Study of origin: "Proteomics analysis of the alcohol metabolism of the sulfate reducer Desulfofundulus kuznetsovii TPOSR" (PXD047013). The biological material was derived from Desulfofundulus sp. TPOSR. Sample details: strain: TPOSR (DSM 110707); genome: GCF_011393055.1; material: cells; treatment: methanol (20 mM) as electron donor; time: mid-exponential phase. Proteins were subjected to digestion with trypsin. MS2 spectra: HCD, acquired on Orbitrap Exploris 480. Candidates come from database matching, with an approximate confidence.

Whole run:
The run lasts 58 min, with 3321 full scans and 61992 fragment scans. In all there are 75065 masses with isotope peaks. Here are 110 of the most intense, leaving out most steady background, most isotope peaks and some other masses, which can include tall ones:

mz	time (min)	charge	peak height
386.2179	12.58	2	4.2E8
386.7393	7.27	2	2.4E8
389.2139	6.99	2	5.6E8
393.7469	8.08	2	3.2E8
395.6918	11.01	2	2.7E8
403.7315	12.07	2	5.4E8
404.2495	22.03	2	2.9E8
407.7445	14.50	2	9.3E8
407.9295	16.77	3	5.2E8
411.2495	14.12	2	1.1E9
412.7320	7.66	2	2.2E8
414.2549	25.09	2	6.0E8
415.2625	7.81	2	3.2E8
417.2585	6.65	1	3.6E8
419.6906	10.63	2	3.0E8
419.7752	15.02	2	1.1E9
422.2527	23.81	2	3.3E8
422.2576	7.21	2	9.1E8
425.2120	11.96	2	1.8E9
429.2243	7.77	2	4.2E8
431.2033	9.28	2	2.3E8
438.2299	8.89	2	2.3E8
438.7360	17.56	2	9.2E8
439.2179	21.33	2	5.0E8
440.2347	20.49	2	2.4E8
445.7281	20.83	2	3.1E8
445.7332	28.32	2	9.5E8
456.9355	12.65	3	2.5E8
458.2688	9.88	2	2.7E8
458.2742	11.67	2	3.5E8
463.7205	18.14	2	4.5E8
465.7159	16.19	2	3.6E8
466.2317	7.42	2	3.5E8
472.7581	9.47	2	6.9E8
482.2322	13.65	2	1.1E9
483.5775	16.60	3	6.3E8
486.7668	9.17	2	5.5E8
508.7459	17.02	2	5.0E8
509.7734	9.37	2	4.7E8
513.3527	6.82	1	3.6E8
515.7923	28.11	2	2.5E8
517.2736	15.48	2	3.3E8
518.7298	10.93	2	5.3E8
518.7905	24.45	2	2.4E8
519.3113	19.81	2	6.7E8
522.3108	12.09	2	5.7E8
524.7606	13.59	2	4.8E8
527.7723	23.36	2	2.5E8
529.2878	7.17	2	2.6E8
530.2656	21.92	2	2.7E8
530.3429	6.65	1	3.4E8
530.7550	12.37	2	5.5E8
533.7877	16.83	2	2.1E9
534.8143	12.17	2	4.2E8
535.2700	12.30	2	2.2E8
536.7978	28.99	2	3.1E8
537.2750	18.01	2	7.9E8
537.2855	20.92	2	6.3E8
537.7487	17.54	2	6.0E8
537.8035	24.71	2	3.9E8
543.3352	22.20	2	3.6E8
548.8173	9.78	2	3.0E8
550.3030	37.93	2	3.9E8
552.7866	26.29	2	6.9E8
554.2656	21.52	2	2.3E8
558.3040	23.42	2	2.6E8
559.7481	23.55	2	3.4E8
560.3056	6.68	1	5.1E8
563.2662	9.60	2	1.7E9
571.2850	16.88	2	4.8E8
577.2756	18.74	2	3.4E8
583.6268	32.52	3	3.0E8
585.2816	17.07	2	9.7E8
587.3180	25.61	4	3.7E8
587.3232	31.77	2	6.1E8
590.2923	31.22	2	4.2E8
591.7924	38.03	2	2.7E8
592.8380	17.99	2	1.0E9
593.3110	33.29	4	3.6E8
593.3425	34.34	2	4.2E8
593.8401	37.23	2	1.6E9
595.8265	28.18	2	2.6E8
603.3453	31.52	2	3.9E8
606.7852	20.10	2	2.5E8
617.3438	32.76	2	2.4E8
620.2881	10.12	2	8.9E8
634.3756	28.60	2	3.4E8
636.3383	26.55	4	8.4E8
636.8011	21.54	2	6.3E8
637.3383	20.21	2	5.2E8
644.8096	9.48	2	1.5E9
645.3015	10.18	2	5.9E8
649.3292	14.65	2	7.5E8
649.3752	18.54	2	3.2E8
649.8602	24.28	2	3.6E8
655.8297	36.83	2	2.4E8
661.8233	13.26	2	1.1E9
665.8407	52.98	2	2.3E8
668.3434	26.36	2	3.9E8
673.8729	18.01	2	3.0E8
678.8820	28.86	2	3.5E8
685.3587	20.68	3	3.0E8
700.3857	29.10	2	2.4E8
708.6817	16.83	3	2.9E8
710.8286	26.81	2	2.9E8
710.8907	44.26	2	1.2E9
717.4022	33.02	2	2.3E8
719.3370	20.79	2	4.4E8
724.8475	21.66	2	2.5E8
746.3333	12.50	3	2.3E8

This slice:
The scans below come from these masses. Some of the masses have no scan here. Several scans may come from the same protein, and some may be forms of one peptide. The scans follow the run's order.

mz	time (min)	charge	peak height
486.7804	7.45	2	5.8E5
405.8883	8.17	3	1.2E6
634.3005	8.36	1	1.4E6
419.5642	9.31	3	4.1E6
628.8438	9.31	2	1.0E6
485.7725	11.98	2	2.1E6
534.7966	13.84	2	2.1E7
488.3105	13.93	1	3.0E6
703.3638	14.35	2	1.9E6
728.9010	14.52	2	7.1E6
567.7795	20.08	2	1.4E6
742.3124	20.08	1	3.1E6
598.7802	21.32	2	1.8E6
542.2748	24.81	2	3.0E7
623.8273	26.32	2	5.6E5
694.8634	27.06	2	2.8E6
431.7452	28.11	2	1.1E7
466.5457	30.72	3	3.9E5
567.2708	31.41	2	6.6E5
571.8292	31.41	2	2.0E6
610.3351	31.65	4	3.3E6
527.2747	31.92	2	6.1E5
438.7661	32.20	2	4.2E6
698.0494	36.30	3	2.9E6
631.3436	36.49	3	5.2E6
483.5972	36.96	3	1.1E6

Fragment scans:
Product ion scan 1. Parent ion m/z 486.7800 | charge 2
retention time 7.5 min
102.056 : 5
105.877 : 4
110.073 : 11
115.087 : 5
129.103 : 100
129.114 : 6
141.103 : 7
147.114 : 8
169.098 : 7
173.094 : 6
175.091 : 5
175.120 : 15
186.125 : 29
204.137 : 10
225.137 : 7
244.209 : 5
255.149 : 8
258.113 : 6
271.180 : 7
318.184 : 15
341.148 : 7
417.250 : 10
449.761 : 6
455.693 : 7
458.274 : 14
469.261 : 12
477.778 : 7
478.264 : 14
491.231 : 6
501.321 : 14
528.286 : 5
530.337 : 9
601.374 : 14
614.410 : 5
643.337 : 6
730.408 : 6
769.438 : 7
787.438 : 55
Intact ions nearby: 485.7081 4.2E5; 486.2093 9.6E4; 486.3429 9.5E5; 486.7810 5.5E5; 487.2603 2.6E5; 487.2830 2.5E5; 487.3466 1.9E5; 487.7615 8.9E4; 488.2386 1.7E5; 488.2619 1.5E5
Top candidate: GKGEALVNGK (0.99)
Fragment annotation:
y1-18 129.10
y8 787.44
b2 186.13
y3 318.18
y6 601.37
precursor-17^2 478.26
y9^2 458.27
y4 417.25
y2 204.14
y5 530.34
y1 147.11
b3-18 225.14
b2-17 169.10
b8 769.44
precursor-18^2 477.78
y9-17^2 449.76
int GEA 258.11
y7 730.41
Imm-E 102.06

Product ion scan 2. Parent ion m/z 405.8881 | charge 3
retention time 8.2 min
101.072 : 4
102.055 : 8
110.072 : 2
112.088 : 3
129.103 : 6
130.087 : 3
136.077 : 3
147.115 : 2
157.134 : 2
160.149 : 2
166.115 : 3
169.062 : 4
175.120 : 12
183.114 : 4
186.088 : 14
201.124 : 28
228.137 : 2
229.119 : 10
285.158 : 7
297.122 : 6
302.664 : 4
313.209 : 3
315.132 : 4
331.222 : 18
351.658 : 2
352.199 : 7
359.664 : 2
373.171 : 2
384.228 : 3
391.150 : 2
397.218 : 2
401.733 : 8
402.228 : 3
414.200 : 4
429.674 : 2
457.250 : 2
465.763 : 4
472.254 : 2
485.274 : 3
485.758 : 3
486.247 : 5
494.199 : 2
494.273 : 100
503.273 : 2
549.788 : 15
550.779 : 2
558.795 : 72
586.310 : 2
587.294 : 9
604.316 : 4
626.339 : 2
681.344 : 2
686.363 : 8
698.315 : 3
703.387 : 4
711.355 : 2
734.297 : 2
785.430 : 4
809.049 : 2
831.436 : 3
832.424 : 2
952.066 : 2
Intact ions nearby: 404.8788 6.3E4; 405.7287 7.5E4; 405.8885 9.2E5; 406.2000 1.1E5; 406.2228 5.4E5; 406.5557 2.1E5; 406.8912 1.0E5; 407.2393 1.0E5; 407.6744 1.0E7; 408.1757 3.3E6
Top candidate: VEGQVVTGDRR (0.99)
Fragment annotation:
y9^2 494.27
y10^2 558.80
a2 201.12
y2 331.22
y10-18^2 549.79
int GQ 186.09
y1 175.12
b2 229.12
y5-17 587.29
y7^2 401.73
Imm-E 102.06
y6-17 686.36
int GQV 285.16
y6^2 352.20
int EGQ-18 297.12
y4-17 486.25
y6 703.39
Imm-Q 101.07
y7-17 785.43
int EGQ 315.13
y5 604.32
y8^2 465.76
y5^2 302.66
b4 414.20
Imm-R-17 112.09
y2^2 166.12
int GQVV 384.23
y9-17^2 485.76
y2-18 313.21
y5-18 586.31
y8-17^2 457.25
int VTGD 373.17
y4 503.27
int QV 228.14

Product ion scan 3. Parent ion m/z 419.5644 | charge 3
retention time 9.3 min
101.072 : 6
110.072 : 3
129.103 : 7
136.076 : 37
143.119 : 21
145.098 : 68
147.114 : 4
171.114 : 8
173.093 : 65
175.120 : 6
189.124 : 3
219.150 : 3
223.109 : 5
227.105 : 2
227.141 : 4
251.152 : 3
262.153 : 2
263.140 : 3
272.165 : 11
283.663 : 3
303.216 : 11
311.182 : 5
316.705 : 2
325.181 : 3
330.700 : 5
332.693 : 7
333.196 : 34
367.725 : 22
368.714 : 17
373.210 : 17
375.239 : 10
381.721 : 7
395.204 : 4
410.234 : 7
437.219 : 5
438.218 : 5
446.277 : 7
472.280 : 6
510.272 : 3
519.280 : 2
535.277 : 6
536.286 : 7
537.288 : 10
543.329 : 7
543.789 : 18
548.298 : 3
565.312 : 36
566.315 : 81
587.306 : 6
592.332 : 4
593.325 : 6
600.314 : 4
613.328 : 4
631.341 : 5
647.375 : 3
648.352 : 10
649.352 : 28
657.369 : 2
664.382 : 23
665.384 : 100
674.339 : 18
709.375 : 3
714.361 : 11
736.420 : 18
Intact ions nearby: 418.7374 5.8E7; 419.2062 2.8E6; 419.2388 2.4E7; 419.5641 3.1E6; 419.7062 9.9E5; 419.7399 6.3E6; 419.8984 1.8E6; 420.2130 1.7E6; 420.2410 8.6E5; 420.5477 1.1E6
Top candidate: AVGRTDNPAISR (0.90)
Fragment annotation:
a2 143.12
y10^2 543.79
y5^2 272.17
b7 714.36
y3 375.24
b2 171.11
y5 543.33
y4 446.28
y1 175.12
y11^2 593.33
y10-17^2 535.28
b6 600.31
y6 657.37
y2 262.15

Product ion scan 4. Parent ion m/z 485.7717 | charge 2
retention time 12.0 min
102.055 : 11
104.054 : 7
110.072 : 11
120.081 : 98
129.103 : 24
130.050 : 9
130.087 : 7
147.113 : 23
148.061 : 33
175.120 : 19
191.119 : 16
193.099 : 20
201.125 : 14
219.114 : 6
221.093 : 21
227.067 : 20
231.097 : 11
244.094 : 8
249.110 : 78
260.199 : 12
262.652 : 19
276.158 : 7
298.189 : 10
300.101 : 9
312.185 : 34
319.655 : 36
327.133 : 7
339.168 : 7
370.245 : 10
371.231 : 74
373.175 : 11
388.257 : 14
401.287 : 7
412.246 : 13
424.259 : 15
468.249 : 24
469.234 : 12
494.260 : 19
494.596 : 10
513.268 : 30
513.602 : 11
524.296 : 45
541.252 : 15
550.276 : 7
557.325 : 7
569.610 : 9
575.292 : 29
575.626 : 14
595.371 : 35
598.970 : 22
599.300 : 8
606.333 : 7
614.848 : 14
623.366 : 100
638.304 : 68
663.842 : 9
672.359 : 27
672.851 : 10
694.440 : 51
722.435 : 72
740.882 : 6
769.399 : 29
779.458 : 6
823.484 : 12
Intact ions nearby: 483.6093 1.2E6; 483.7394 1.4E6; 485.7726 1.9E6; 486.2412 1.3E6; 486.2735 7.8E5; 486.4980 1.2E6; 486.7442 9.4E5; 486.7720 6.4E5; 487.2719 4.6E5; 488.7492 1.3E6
Top candidate: ARAPQVVTE (0.98)
Fragment annotation:
b6 623.37
y2 249.11
b7 722.44
a7 694.44
b5 524.30
a6 595.37
b6^2 312.19
y1 148.06
y6 672.36
b5^2 262.65
int PQVV 424.26
b8^2 412.25
b8 823.48
Imm-E 102.06
y2-18 231.10
y1-18 130.05
b6-17 606.33

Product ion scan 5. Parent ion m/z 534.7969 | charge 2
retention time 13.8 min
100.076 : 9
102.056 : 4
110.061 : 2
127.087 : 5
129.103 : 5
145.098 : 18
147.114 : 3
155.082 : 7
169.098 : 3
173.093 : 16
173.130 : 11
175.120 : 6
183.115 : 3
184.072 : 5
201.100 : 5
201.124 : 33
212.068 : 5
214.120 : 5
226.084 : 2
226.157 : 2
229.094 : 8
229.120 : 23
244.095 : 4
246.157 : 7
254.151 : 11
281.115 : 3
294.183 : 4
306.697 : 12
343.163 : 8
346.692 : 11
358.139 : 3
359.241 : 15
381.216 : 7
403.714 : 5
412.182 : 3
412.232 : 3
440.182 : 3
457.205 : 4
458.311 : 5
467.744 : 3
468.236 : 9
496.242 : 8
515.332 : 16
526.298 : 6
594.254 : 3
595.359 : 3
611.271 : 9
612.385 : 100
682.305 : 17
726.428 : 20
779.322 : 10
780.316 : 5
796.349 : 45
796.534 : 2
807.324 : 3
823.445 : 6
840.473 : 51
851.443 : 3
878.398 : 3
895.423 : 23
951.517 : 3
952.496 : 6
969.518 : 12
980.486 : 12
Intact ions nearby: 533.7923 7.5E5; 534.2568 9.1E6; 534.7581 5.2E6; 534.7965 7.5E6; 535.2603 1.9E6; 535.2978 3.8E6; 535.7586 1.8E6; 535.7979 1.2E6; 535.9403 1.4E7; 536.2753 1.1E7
Top candidate: VENNPGVLAR (0.99)
Fragment annotation:
y6 612.39
y8 840.47
a2 201.12
b2 229.12
y7 726.43
y5 515.33
y3 359.24
y6^2 306.70
y9 969.52
int PGV 254.15
int NN 229.09
b3 343.16
y2 246.16
int PG 155.08
y9-17 952.50
y1 175.12
int NN-28 201.10
int PG-28 127.09
y4 458.31
b4 457.21
int EN 244.10
Imm-E 102.06
b4-17 440.18
b6-17 594.25
int ENN 358.14
y6-17 595.36
int EN-18 226.08

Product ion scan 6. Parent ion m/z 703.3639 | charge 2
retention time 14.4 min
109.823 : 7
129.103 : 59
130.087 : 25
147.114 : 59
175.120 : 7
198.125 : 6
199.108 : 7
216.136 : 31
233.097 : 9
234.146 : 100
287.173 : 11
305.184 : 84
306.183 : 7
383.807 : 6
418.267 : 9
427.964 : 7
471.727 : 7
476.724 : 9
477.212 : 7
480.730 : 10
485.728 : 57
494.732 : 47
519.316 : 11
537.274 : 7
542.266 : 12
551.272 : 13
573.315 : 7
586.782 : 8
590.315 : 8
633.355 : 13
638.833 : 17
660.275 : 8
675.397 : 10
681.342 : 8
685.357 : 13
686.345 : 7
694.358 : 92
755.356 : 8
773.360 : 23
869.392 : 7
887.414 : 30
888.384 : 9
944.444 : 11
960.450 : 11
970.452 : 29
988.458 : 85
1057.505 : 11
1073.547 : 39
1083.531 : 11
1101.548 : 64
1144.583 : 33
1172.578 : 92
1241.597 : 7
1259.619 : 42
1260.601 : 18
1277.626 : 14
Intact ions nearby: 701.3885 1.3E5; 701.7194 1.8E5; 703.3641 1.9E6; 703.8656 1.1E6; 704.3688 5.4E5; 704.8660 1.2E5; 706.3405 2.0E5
Top candidate: EMNREINTIASK (0.99)
Fragment annotation:
y2 234.15
b10 1172.58
precursor-18^2 694.36
b8 988.46
y3 305.18
b9 1101.55
y1 147.11
y1-18 129.10
b8-18^2 485.73
b8^2 494.73
b11 1259.62
a9 1073.55
a10 1144.58
y2-18 216.14
b7 887.41
b8-18 970.45
y1-17 130.09
b6 773.36
y11^2 638.83
y6 633.36
b9^2 551.27
b9-18^2 542.27
y3-18 287.17
b9-18 1083.53
y5 519.32
a2 233.10
y4 418.27
b5 660.28
b10^2 586.78
b6-18 755.36
b7-18 869.39
y10^2 573.32
b11-18 1241.60

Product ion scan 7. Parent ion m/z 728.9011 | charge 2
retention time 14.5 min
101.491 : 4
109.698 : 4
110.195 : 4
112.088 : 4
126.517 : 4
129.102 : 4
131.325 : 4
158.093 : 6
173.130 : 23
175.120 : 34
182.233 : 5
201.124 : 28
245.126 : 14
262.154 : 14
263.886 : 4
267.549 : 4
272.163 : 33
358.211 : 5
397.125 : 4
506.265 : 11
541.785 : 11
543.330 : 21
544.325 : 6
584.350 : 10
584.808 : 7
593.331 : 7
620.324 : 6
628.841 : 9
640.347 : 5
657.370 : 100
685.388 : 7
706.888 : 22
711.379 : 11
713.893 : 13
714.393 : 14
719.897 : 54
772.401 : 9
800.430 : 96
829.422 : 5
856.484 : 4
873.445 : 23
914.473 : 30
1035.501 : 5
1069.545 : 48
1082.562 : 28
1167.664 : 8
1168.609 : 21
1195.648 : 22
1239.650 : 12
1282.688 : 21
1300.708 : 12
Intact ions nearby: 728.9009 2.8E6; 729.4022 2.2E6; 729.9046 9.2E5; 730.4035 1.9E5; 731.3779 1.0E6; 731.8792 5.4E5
Compared with scan 3, this peptide measures about 200.12 Da heavier. The peaks in common include scan 3's y1, y2, y5 and y6. Moved by the same mass: scan 3's b6 to 800.43 (b8 here), b7 to 914.47 (b9 here).
Top candidate: SLAVGRTDNPAISR (0.99)
Fragment annotation:
y6 657.37
b8 800.43
precursor-18^2 719.90
y10-17 1069.55
y1 175.12
b3 272.16
b9 914.47
b2 201.12
b11 1082.56
y8 873.45
a2 173.13
b12 1195.65
y5 543.33
y11-17 1168.61
b13 1282.69
y2 262.15
y2-17 245.13
y12-17 1239.65
b11^2 541.79
b10^2 506.27
b6 584.35
y12^2 628.84
y7 772.40
y11-17^2 584.81
y1-17 158.09
y12-17^2 620.32
y3-17 358.21
y6-17 640.35
Imm-R-17 112.09

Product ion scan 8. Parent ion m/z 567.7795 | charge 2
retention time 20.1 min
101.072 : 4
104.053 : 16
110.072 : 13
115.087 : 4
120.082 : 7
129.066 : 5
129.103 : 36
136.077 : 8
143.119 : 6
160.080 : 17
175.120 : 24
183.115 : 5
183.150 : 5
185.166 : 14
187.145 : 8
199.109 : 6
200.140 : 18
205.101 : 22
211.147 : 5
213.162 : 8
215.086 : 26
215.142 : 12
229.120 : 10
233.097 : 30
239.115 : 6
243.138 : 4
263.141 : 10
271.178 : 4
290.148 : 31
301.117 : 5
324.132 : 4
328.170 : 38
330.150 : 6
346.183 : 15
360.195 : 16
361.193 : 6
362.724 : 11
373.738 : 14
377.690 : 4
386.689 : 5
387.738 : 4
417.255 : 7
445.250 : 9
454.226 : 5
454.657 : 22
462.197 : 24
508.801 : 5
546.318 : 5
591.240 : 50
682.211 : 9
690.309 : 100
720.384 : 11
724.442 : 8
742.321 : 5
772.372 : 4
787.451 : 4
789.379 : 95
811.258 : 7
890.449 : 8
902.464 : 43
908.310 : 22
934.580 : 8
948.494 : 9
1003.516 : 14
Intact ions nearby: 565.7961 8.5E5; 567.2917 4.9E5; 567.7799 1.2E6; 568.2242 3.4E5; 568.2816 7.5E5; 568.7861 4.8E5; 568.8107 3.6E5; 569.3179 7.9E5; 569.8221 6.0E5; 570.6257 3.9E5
Top candidate: MTIVVEGDDR (0.99)
Fragment annotation:
y6 690.31
y7 789.38
y5 591.24
y8 902.46
b3-18 328.17
y2 290.15
b2 233.10
b2-18 215.09
y1 175.12
y4 462.20
a2 205.10
Imm-M 104.05
b3 346.18
y9 1003.52
int IV-28 185.17
int TI 215.14
int VE 229.12
b4 445.25
int IV 213.16
int TI-28 187.15
a4 417.26

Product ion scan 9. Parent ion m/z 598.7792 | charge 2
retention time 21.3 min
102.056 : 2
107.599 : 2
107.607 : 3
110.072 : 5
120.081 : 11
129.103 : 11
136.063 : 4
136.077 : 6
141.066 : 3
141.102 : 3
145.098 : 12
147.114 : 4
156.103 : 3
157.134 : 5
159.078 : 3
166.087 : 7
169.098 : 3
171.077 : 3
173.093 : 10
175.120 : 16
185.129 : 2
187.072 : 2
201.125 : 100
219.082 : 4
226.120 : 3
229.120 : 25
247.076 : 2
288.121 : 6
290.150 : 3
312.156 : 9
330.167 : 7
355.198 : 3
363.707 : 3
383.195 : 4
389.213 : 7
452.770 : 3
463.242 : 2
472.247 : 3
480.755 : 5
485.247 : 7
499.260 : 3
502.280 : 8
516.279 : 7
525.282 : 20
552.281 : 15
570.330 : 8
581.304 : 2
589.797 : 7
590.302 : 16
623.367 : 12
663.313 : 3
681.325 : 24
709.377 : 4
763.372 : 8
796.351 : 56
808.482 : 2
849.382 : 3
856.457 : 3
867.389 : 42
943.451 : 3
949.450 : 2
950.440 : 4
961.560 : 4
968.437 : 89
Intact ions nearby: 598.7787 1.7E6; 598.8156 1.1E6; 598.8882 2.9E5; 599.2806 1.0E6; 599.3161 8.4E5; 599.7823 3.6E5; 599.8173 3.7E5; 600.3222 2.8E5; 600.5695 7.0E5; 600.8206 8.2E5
Top candidate: DITADEYVDR (0.99)
Fragment annotation:
a2 201.13
y8 968.44
y6 796.35
y7 867.39
b2 229.12
y5 681.33
y1 175.12
y4 552.28
int TA-28 145.10
int TA 173.09
b3-18 312.16
y3 389.21
b3 330.17
int TAD 288.12
Imm-Y 136.08
b4-18 383.20
y5-18 663.31
y2 290.15
int AD-28 159.08
y7-18 849.38
int AD 187.07
Imm-E 102.06

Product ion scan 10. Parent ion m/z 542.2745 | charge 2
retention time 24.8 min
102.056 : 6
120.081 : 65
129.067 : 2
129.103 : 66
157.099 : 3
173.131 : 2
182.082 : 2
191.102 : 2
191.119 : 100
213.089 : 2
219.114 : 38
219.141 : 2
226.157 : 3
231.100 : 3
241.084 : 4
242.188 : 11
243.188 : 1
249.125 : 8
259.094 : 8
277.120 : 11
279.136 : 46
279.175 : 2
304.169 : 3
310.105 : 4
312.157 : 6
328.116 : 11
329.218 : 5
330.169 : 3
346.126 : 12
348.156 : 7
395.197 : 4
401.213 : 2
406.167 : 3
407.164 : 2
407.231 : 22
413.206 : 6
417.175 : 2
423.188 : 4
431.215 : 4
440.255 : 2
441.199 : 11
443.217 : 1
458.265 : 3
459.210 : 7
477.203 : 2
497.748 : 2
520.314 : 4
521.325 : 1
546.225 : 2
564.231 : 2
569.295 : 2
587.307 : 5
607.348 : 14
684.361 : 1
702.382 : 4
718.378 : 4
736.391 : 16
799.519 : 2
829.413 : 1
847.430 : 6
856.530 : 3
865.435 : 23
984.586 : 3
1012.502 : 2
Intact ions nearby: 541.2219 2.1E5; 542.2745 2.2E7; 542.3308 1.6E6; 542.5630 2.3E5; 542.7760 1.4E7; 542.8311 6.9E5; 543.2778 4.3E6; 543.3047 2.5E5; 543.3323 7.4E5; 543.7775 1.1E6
Top candidate: AFEESLKPY (0.99)
Fragment annotation:
a2 191.12
Imm-F 120.08
y2 279.14
b2 219.11
y7 865.44
y3 407.23
y6 736.39
y5 607.35
int EES 346.13
int LK 242.19
int FE 277.12
int EES-18 328.12
int FE-28 249.13
int EE 259.09
int EESL 459.21
b3 348.16
Imm-E 102.06
y7-18 847.43
int ESL-18 312.16
int SLK 329.22
y4 520.31
y6-18 718.38
int EE-18 241.08
int ESL 330.17
int ESLK 458.27
int KP 226.16
int EE-28 231.10
b5-18 546.23
y8 1012.50
b4 477.20
y1 182.08
y8-18^2 497.75
b5 564.23

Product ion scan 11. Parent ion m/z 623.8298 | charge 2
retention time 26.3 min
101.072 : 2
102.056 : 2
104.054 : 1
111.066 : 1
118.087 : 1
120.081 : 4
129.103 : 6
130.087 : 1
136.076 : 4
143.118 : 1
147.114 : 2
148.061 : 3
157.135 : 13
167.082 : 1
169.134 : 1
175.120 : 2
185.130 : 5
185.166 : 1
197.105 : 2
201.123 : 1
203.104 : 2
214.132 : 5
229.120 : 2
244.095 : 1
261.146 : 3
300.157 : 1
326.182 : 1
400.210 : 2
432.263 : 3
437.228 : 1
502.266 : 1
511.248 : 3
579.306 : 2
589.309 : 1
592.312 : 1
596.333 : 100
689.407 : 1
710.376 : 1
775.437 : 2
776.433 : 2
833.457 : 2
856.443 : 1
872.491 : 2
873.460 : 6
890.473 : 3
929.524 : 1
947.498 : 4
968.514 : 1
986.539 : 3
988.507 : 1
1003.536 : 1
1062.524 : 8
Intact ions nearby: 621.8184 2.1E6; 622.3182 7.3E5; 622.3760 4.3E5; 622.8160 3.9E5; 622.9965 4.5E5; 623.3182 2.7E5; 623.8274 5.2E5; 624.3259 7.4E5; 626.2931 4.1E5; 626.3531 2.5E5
Top candidate: ALDGGGSSGLWVK (0.99)
Fragment annotation:
a2 157.14
y11 1062.52
y1-18 129.10
y9-17 873.46
b2 185.13
y10 947.50
y3 432.26
y9 890.47
y8 833.46
y7 776.43
y12-18^2 579.31
y1 147.11
y9-17^2 437.23
b3 300.16
y6 689.41
y1-17 130.09

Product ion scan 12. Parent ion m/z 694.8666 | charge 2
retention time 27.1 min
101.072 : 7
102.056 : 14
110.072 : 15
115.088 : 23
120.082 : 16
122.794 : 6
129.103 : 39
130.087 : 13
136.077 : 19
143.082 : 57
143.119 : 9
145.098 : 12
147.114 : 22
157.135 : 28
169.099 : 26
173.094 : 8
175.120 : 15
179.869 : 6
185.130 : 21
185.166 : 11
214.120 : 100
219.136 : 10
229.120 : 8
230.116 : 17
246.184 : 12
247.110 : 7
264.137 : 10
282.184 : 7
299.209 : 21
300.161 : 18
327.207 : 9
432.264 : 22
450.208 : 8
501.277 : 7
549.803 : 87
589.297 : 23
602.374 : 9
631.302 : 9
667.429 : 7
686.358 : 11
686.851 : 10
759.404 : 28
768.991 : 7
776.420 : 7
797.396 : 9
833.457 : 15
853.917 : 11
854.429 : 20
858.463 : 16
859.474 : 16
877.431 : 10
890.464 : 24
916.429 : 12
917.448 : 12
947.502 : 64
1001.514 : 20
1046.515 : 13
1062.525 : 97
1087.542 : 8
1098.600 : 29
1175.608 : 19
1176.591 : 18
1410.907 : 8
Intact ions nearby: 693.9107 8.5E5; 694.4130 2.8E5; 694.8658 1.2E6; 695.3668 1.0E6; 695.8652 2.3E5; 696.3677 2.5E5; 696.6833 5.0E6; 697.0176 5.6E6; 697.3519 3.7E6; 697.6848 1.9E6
Compared with scan 11, this peptide measures about 142.07 Da heavier. The peaks in common include that scan's y1, y3, y7, y8, y9, y10 and y11. Shifted by that mass: scan 11's b2 to 327.21 (b4 here).
Top candidate: AAALDGGGSSGLWVK (0.99)
Fragment annotation:
b3 214.12
y11 1062.53
y10 947.50
b2 143.08
y1-18 129.10
y7-17 759.40
int AL-28 157.14
y9 890.46
a2 115.09
y1 147.11
y3 432.26
a4 299.21
int AL 185.13
y12 1175.61
y8 833.46
y1-17 130.09
y2 246.18
precursor-17^2 686.36
y5 602.37
b4 327.21
int LD 229.12
y7 776.42

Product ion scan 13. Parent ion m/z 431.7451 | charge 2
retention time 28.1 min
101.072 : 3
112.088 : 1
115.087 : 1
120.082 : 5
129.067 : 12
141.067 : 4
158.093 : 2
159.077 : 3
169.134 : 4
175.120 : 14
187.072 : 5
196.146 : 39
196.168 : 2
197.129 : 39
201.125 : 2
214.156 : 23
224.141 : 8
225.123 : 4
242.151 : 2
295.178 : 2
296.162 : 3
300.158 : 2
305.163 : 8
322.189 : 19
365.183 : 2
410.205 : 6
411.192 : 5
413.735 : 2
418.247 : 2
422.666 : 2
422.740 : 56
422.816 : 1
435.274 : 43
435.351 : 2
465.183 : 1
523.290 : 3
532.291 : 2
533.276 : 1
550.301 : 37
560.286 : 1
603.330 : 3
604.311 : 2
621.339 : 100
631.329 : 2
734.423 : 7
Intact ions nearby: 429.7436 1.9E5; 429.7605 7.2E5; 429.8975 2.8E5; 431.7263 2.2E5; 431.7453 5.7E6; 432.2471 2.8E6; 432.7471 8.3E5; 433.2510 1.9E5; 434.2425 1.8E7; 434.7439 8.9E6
Top candidate: QIADIFR (0.99)
Fragment annotation:
y5 621.34
precursor-18^2 422.74
y3 435.27
y4 550.30
a2 214.16
y2 322.19
y1 175.12
b2-18 224.14
y2-17 305.16
y6 734.42
b4-18 410.21
int AD 187.07
Imm-F 120.08
b4-17 411.19
b2-17 225.12
a1 101.07
b3-17 296.16
b5-18 523.29
y5-18 603.33
int AD-28 159.08
int IAD 300.16
b2 242.15
y1-17 158.09
b3-18 295.18
y3-17 418.25
y5-17 604.31
y4-18 532.29
y4-17 533.28
Imm-R-17 112.09

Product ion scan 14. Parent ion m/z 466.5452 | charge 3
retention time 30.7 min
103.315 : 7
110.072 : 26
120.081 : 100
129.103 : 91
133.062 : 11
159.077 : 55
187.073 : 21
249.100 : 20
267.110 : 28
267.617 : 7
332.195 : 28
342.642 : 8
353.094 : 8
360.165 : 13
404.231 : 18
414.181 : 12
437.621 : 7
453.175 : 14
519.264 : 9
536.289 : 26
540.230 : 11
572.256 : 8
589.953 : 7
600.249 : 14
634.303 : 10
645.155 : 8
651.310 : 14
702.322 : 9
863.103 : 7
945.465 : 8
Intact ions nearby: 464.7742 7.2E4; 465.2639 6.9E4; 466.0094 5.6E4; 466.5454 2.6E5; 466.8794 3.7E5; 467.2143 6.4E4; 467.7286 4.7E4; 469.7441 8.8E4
Top candidate: none found

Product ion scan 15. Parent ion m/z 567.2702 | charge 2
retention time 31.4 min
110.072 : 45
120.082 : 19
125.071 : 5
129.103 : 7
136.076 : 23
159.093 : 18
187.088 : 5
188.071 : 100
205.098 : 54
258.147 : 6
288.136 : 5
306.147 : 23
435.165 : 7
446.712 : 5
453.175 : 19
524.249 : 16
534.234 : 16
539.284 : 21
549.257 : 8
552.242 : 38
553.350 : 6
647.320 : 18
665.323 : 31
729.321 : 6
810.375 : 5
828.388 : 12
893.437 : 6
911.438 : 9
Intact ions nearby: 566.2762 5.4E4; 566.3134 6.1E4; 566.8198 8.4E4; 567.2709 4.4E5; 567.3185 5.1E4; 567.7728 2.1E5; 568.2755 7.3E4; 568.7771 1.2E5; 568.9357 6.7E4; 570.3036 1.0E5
Top candidate: EADHVLYTW (0.99)
Fragment annotation:
y1 205.10
Imm-H 110.07
b5 552.24
b6 665.32
y2 306.15
Imm-Y 136.08
b4 453.18
Imm-W 159.09
b6-18 647.32
b5-18 534.23
a5 524.25
b7 828.39
b8-18 911.44
b4-18 435.17
y2-18 288.14
b7-18 810.38
y1-18 187.09

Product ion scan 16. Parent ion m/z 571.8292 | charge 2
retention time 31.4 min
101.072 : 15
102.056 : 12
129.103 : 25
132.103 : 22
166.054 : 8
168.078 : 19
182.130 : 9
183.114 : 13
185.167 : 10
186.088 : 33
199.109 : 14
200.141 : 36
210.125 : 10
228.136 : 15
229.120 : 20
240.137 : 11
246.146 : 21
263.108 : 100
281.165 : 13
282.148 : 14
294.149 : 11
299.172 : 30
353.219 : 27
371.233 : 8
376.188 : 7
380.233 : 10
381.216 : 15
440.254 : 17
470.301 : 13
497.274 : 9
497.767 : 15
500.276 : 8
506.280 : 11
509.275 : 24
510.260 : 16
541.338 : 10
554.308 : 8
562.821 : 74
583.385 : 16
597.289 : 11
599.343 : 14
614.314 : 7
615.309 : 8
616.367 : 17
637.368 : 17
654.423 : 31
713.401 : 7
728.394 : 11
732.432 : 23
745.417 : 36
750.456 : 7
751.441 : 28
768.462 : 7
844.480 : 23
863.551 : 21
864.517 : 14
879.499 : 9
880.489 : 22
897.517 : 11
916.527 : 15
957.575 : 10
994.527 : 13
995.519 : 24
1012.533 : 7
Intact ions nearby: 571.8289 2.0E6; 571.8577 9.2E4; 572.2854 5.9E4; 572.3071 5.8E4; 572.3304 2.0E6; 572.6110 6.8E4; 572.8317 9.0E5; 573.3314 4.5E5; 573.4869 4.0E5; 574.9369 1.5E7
Top candidate: QGLVEKIENL (0.99)
Fragment annotation:
precursor-18^2 562.82
y6 745.42
b2 186.09
b3 299.17
b7-17 751.44
int EKI-18 353.22
b5-18 509.28
y7 844.48
b8-17 880.49
y1 132.10
y2 246.15
y2-17 229.12
b2-18 168.08
y5 616.37
b8-18^2 440.25
b6-18 637.37
b5-17 510.26
a1 101.07
y2-18 228.14
b9-17^2 497.77
b4-17 381.22
y5-17 599.34
b3-17 282.15
int LVEK 470.30
b3-18 281.17
b9-17 994.53
Imm-E 102.06
y6-17 728.39
b8 897.52
b9^2 506.28
y8 957.58
b4-18 380.23
b8-18 879.50
b9-18^2 497.27
int EKI 371.23
int EKIE 500.28
b7 768.46
b7-18 750.46

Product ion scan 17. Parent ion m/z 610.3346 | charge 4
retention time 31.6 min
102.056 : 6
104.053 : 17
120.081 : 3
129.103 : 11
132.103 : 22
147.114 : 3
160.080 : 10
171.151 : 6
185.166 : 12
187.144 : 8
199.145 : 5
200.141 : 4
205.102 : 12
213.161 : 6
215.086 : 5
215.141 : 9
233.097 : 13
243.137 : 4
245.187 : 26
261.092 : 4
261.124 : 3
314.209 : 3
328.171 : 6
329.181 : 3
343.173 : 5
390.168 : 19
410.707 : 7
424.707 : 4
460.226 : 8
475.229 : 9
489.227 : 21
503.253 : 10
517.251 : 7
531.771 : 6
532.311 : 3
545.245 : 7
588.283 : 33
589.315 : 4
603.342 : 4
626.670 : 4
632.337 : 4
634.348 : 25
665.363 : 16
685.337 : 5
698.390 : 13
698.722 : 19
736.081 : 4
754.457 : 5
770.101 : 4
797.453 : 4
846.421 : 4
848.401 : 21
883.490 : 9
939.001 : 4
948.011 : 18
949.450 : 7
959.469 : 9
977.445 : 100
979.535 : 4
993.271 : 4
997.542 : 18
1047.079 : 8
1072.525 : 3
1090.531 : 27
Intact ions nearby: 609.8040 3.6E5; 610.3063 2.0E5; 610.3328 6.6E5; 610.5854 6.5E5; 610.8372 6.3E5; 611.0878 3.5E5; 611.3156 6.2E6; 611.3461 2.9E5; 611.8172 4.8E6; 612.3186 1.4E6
Top candidate: MTIVVEGDDRVLEQVTKQLHK (0.90)
Fragment annotation:
y18^3+i 698.72
y17^2 997.54
y16^2 948.01
Imm-M 104.05
y17^3 665.36
b2 233.10
y18^3 698.39
a2 205.10
y1-18 129.10
y15^2 883.49
y18^2 1047.08
Imm-E 102.06
b3-18 328.17
b2-18 215.09
y6 754.46
y16-18^2 939.00
y15^3 589.32
y19^3 736.08
y16^3 632.34
y13^2 797.45
y1 147.11
int TIV 314.21
int QVT 329.18

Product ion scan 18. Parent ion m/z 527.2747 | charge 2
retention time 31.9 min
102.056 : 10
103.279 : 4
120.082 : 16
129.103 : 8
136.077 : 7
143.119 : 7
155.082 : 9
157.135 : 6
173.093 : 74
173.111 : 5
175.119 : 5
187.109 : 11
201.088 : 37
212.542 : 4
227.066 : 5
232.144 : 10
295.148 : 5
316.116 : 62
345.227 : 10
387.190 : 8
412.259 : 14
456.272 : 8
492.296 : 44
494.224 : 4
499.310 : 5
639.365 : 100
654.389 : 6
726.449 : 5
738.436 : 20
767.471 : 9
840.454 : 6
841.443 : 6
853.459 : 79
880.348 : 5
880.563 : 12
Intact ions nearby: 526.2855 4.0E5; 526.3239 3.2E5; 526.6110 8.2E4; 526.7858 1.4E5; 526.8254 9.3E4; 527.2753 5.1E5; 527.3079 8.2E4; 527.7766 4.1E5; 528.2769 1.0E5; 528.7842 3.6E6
Top candidate: AEDVFFIGR (0.99)
Fragment annotation:
y5 639.37
y7 853.46
a2 173.09
b3 316.12
y4 492.30
b2 201.09
y6 738.44
Imm-F 120.08
y2 232.14
y3 345.23
Imm-E 102.06
y1 175.12
int FF 295.15

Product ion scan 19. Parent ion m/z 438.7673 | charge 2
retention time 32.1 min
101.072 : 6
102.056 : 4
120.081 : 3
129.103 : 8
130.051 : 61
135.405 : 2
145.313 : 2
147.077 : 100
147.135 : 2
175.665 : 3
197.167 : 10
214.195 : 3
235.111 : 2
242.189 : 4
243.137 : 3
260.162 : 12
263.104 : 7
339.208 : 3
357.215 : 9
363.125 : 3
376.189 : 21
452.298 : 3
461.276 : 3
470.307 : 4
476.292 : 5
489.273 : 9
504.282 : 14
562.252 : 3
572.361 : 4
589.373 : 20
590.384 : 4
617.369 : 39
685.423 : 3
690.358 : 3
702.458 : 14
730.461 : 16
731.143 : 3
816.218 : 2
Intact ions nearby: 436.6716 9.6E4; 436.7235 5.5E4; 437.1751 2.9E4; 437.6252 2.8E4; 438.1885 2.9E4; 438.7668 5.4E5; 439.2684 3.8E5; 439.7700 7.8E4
Top candidate: KLDFLIQ (0.95)
Fragment annotation:
y1 147.08
y1-17 130.05
b5 617.37
int LDF 376.19
a5 589.37
b6 730.46
a6 702.46
b4 504.28
y2 260.16
b3 357.22
int LDFL 489.27
int DF 263.10
Imm-Q 101.07
a4 476.29
b2 242.19
b3-18 339.21
a2 214.20
Imm-F 120.08
y2-17 243.14
int DF-28 235.11

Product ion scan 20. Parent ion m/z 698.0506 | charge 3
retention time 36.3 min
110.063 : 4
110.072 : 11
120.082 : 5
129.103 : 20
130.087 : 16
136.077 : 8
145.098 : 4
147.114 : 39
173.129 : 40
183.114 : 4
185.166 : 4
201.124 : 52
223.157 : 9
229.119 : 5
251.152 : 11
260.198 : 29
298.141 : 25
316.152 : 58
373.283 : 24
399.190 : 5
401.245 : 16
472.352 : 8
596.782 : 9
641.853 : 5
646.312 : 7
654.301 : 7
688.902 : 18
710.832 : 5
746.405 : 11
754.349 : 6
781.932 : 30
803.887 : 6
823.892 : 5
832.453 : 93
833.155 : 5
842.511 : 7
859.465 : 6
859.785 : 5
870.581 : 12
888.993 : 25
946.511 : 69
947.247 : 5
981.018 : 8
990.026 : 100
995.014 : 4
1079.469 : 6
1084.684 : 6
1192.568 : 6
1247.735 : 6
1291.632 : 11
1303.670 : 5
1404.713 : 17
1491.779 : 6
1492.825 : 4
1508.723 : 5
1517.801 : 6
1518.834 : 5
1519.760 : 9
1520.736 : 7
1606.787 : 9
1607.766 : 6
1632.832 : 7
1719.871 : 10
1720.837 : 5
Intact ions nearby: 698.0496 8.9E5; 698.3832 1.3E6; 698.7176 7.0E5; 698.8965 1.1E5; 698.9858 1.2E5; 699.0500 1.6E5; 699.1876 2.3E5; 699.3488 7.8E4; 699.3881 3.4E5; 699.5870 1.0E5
Top candidate: ISDITADEYVDRELVLIK (0.99)
Fragment annotation:
y17^2 990.03
y14^2 832.45
y16^2 946.51
b3 316.15
b2 201.12
a2 173.13
y1 147.11
y13^2 781.93
y2 260.20
b3-18 298.14
y15^2 888.99
y3 373.28
y1-18 129.10
y11^2 688.90
y1-17 130.09
y7 870.58
y12^2 746.41
b15 1719.87
y17-18^2 981.02
y4 472.35
Imm-Y 136.08
b13^2 754.35
y9 1084.68
y10 1247.74
int DI 229.12
b2-18 183.11

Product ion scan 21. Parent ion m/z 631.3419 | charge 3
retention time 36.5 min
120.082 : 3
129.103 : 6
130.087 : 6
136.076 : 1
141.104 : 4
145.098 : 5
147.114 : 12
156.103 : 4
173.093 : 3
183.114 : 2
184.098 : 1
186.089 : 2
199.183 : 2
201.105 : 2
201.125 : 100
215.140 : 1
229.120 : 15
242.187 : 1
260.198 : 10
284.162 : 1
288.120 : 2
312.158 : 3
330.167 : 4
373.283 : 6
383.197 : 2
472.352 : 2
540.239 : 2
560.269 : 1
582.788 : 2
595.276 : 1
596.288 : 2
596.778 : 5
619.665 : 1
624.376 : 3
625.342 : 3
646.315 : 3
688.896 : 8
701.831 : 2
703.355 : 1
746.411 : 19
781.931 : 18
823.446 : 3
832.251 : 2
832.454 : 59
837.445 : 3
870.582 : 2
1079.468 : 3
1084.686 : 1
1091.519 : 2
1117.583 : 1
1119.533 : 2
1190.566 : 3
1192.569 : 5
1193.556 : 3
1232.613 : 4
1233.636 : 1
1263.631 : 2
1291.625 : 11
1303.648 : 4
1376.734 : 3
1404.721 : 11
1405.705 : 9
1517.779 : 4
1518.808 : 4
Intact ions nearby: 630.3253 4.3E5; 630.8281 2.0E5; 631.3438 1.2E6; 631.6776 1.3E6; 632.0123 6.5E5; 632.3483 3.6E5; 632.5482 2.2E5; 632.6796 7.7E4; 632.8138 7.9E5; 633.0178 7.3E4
Against scan 20, the neutral mass is about 200.13 Da lighter. Shared peaks include that scan's y3, y4, y7, y9, y11^2, y12^2, y13^2 and y14^2.
Top candidate: DITADEYVDRELVLIK (0.99)
Fragment annotation:
a2 201.13
y14^2 832.45
y12^2 746.41
y13^2 781.93
b2 229.12
y1 147.11
y2 260.20
y11^2 688.90
y1-18 129.10
y1-17 130.09
y3 373.28
int TA-28 145.10
b3 330.17
b3-18 312.16
y10^2 624.38
y14-18^2 823.45
precursor-18^3 625.34
int TA 173.09
int TAD 288.12
y7 870.58
b12-18^2 701.83
b4-18 383.20
y4 472.35
y2-18 242.19
int IT 215.14
y9 1084.69
Imm-Y 136.08

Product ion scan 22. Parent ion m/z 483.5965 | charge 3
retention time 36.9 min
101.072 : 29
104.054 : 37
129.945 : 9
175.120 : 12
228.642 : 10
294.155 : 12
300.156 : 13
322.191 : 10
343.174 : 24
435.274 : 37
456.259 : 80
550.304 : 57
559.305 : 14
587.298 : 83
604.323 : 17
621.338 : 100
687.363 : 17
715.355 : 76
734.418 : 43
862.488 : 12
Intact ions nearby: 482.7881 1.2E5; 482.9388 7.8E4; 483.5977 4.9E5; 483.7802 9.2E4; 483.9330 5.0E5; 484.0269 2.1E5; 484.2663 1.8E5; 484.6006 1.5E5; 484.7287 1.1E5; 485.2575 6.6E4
Relative to scan 13, the neutral mass is about 586.29 Da heavier. Shared peaks include that scan's y1, y2, y3, y4, y5 and y6.
Top candidate: RGEIMQIADIFR (0.99)
Fragment annotation:
y5 621.34
b5 587.30
b4 456.26
b6 715.36
y4 550.30
y6 734.42
Imm-M 104.05
y3 435.27
Imm-Q 101.07
b3 343.17
a6 687.36
y5-17 604.32
a5 559.31
int GEI 300.16
b5^2 294.16
y7 862.49
y1 175.12
y2 322.19

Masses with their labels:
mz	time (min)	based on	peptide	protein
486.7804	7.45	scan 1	GKGEALVNGK	Copper amine oxidase N-terminal domain-containing protein (A0A1M6I0Y8)
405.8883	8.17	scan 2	VEGQVVTGDRR	Riboflavin biosynthesis protein (A0A1M6B508)
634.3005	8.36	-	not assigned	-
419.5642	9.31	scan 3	AVGRTDNPAISR	Acetolactate synthase small subunit (A0A1M6E5A2)
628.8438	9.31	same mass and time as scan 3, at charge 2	AVGRTDNPAISR	Acetolactate synthase small subunit (A0A1M6E5A2)
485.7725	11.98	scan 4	ARAPQVVTE	TIGR00255 family protein (A0A1M6BQM2)
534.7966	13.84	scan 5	VENNPGVLAR	Acetolactate synthase small subunit (A0A1M6E5A2)
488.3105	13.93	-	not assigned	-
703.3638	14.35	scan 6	EMNREINTIASK	TIGR00255 family protein (A0A1M6BQM2)
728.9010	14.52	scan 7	SLAVGRTDNPAISR	Acetolactate synthase small subunit (A0A1M6E5A2)
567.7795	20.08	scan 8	MTIVVEGDDR	Acetolactate synthase small subunit (A0A1M6E5A2)
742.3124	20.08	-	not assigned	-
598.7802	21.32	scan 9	DITADEYVDR	Acetolactate synthase small subunit (A0A1M6E5A2)
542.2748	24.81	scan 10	AFEESLKPY	Acetolactate synthase small subunit (A0A1M6E5A2)
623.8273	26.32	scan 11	ALDGGGSSGLWVK	Copper amine oxidase N-terminal domain-containing protein (A0A1M6I0Y8)
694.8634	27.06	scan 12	AAALDGGGSSGLWVK	Copper amine oxidase N-terminal domain-containing protein (A0A1M6I0Y8)
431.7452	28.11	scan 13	QIADIFR	Acetolactate synthase small subunit (A0A1M6E5A2)
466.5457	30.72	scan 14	not assigned	-
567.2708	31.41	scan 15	EADHVLYTW	glmS
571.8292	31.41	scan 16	QGLVEKIENL	ftsY
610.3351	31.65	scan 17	MTIVVEGDDRVLEQVTKQLHK	Acetolactate synthase small subunit (A0A1M6E5A2)
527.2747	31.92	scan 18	AEDVFFIGR	glmS
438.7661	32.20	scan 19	KLDFLIQ	TIGR00255 family protein (A0A1M6BQM2)
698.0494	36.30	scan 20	ISDITADEYVDRELVLIK	Acetolactate synthase small subunit (A0A1M6E5A2)
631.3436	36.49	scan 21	DITADEYVDRELVLIK	Acetolactate synthase small subunit (A0A1M6E5A2)
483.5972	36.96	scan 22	RGEIMQIADIFR	Acetolactate synthase small subunit (A0A1M6E5A2)

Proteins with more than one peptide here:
- Scans 1, 11 and 12: 3 peptides of Copper amine oxidase N-terminal domain-containing protein (SAMN02745219_02176, A0A1M6I0Y8, Desulfofundulus thermosubterraneus). These scans cover residues 365-379 and 464-473 of its 520 residues.
- Scans 3, 5, 7, 8, 9, 10, 13, 17, 20, 21 and 22: 11 peptides of Acetolactate synthase small subunit (SAMN02745219_01103, A0A1M6E5A2, Desulfofundulus thermosubterraneus). These scans cover residues 9-18, 32-66, 73-90, 98-109 and 133-141 of its 172 residues.
- Scans 4, 6 and 19: 3 peptides of TIGR00255 family protein (SAMN02745219_00478, A0A1M6BQM2, Desulfofundulus thermosubterraneus). These scans cover residues 175-183 and 246-264 of its 292 residues.
- Scans 15 and 18: 2 peptides of Glutamine--fructose-6-phosphate aminotransferase [isomerizing] (glmS, A0A1M6E4Q7, Desulfofundulus thermosubterraneus). These scans cover residues 384-392 and 465-473 of its 609 residues.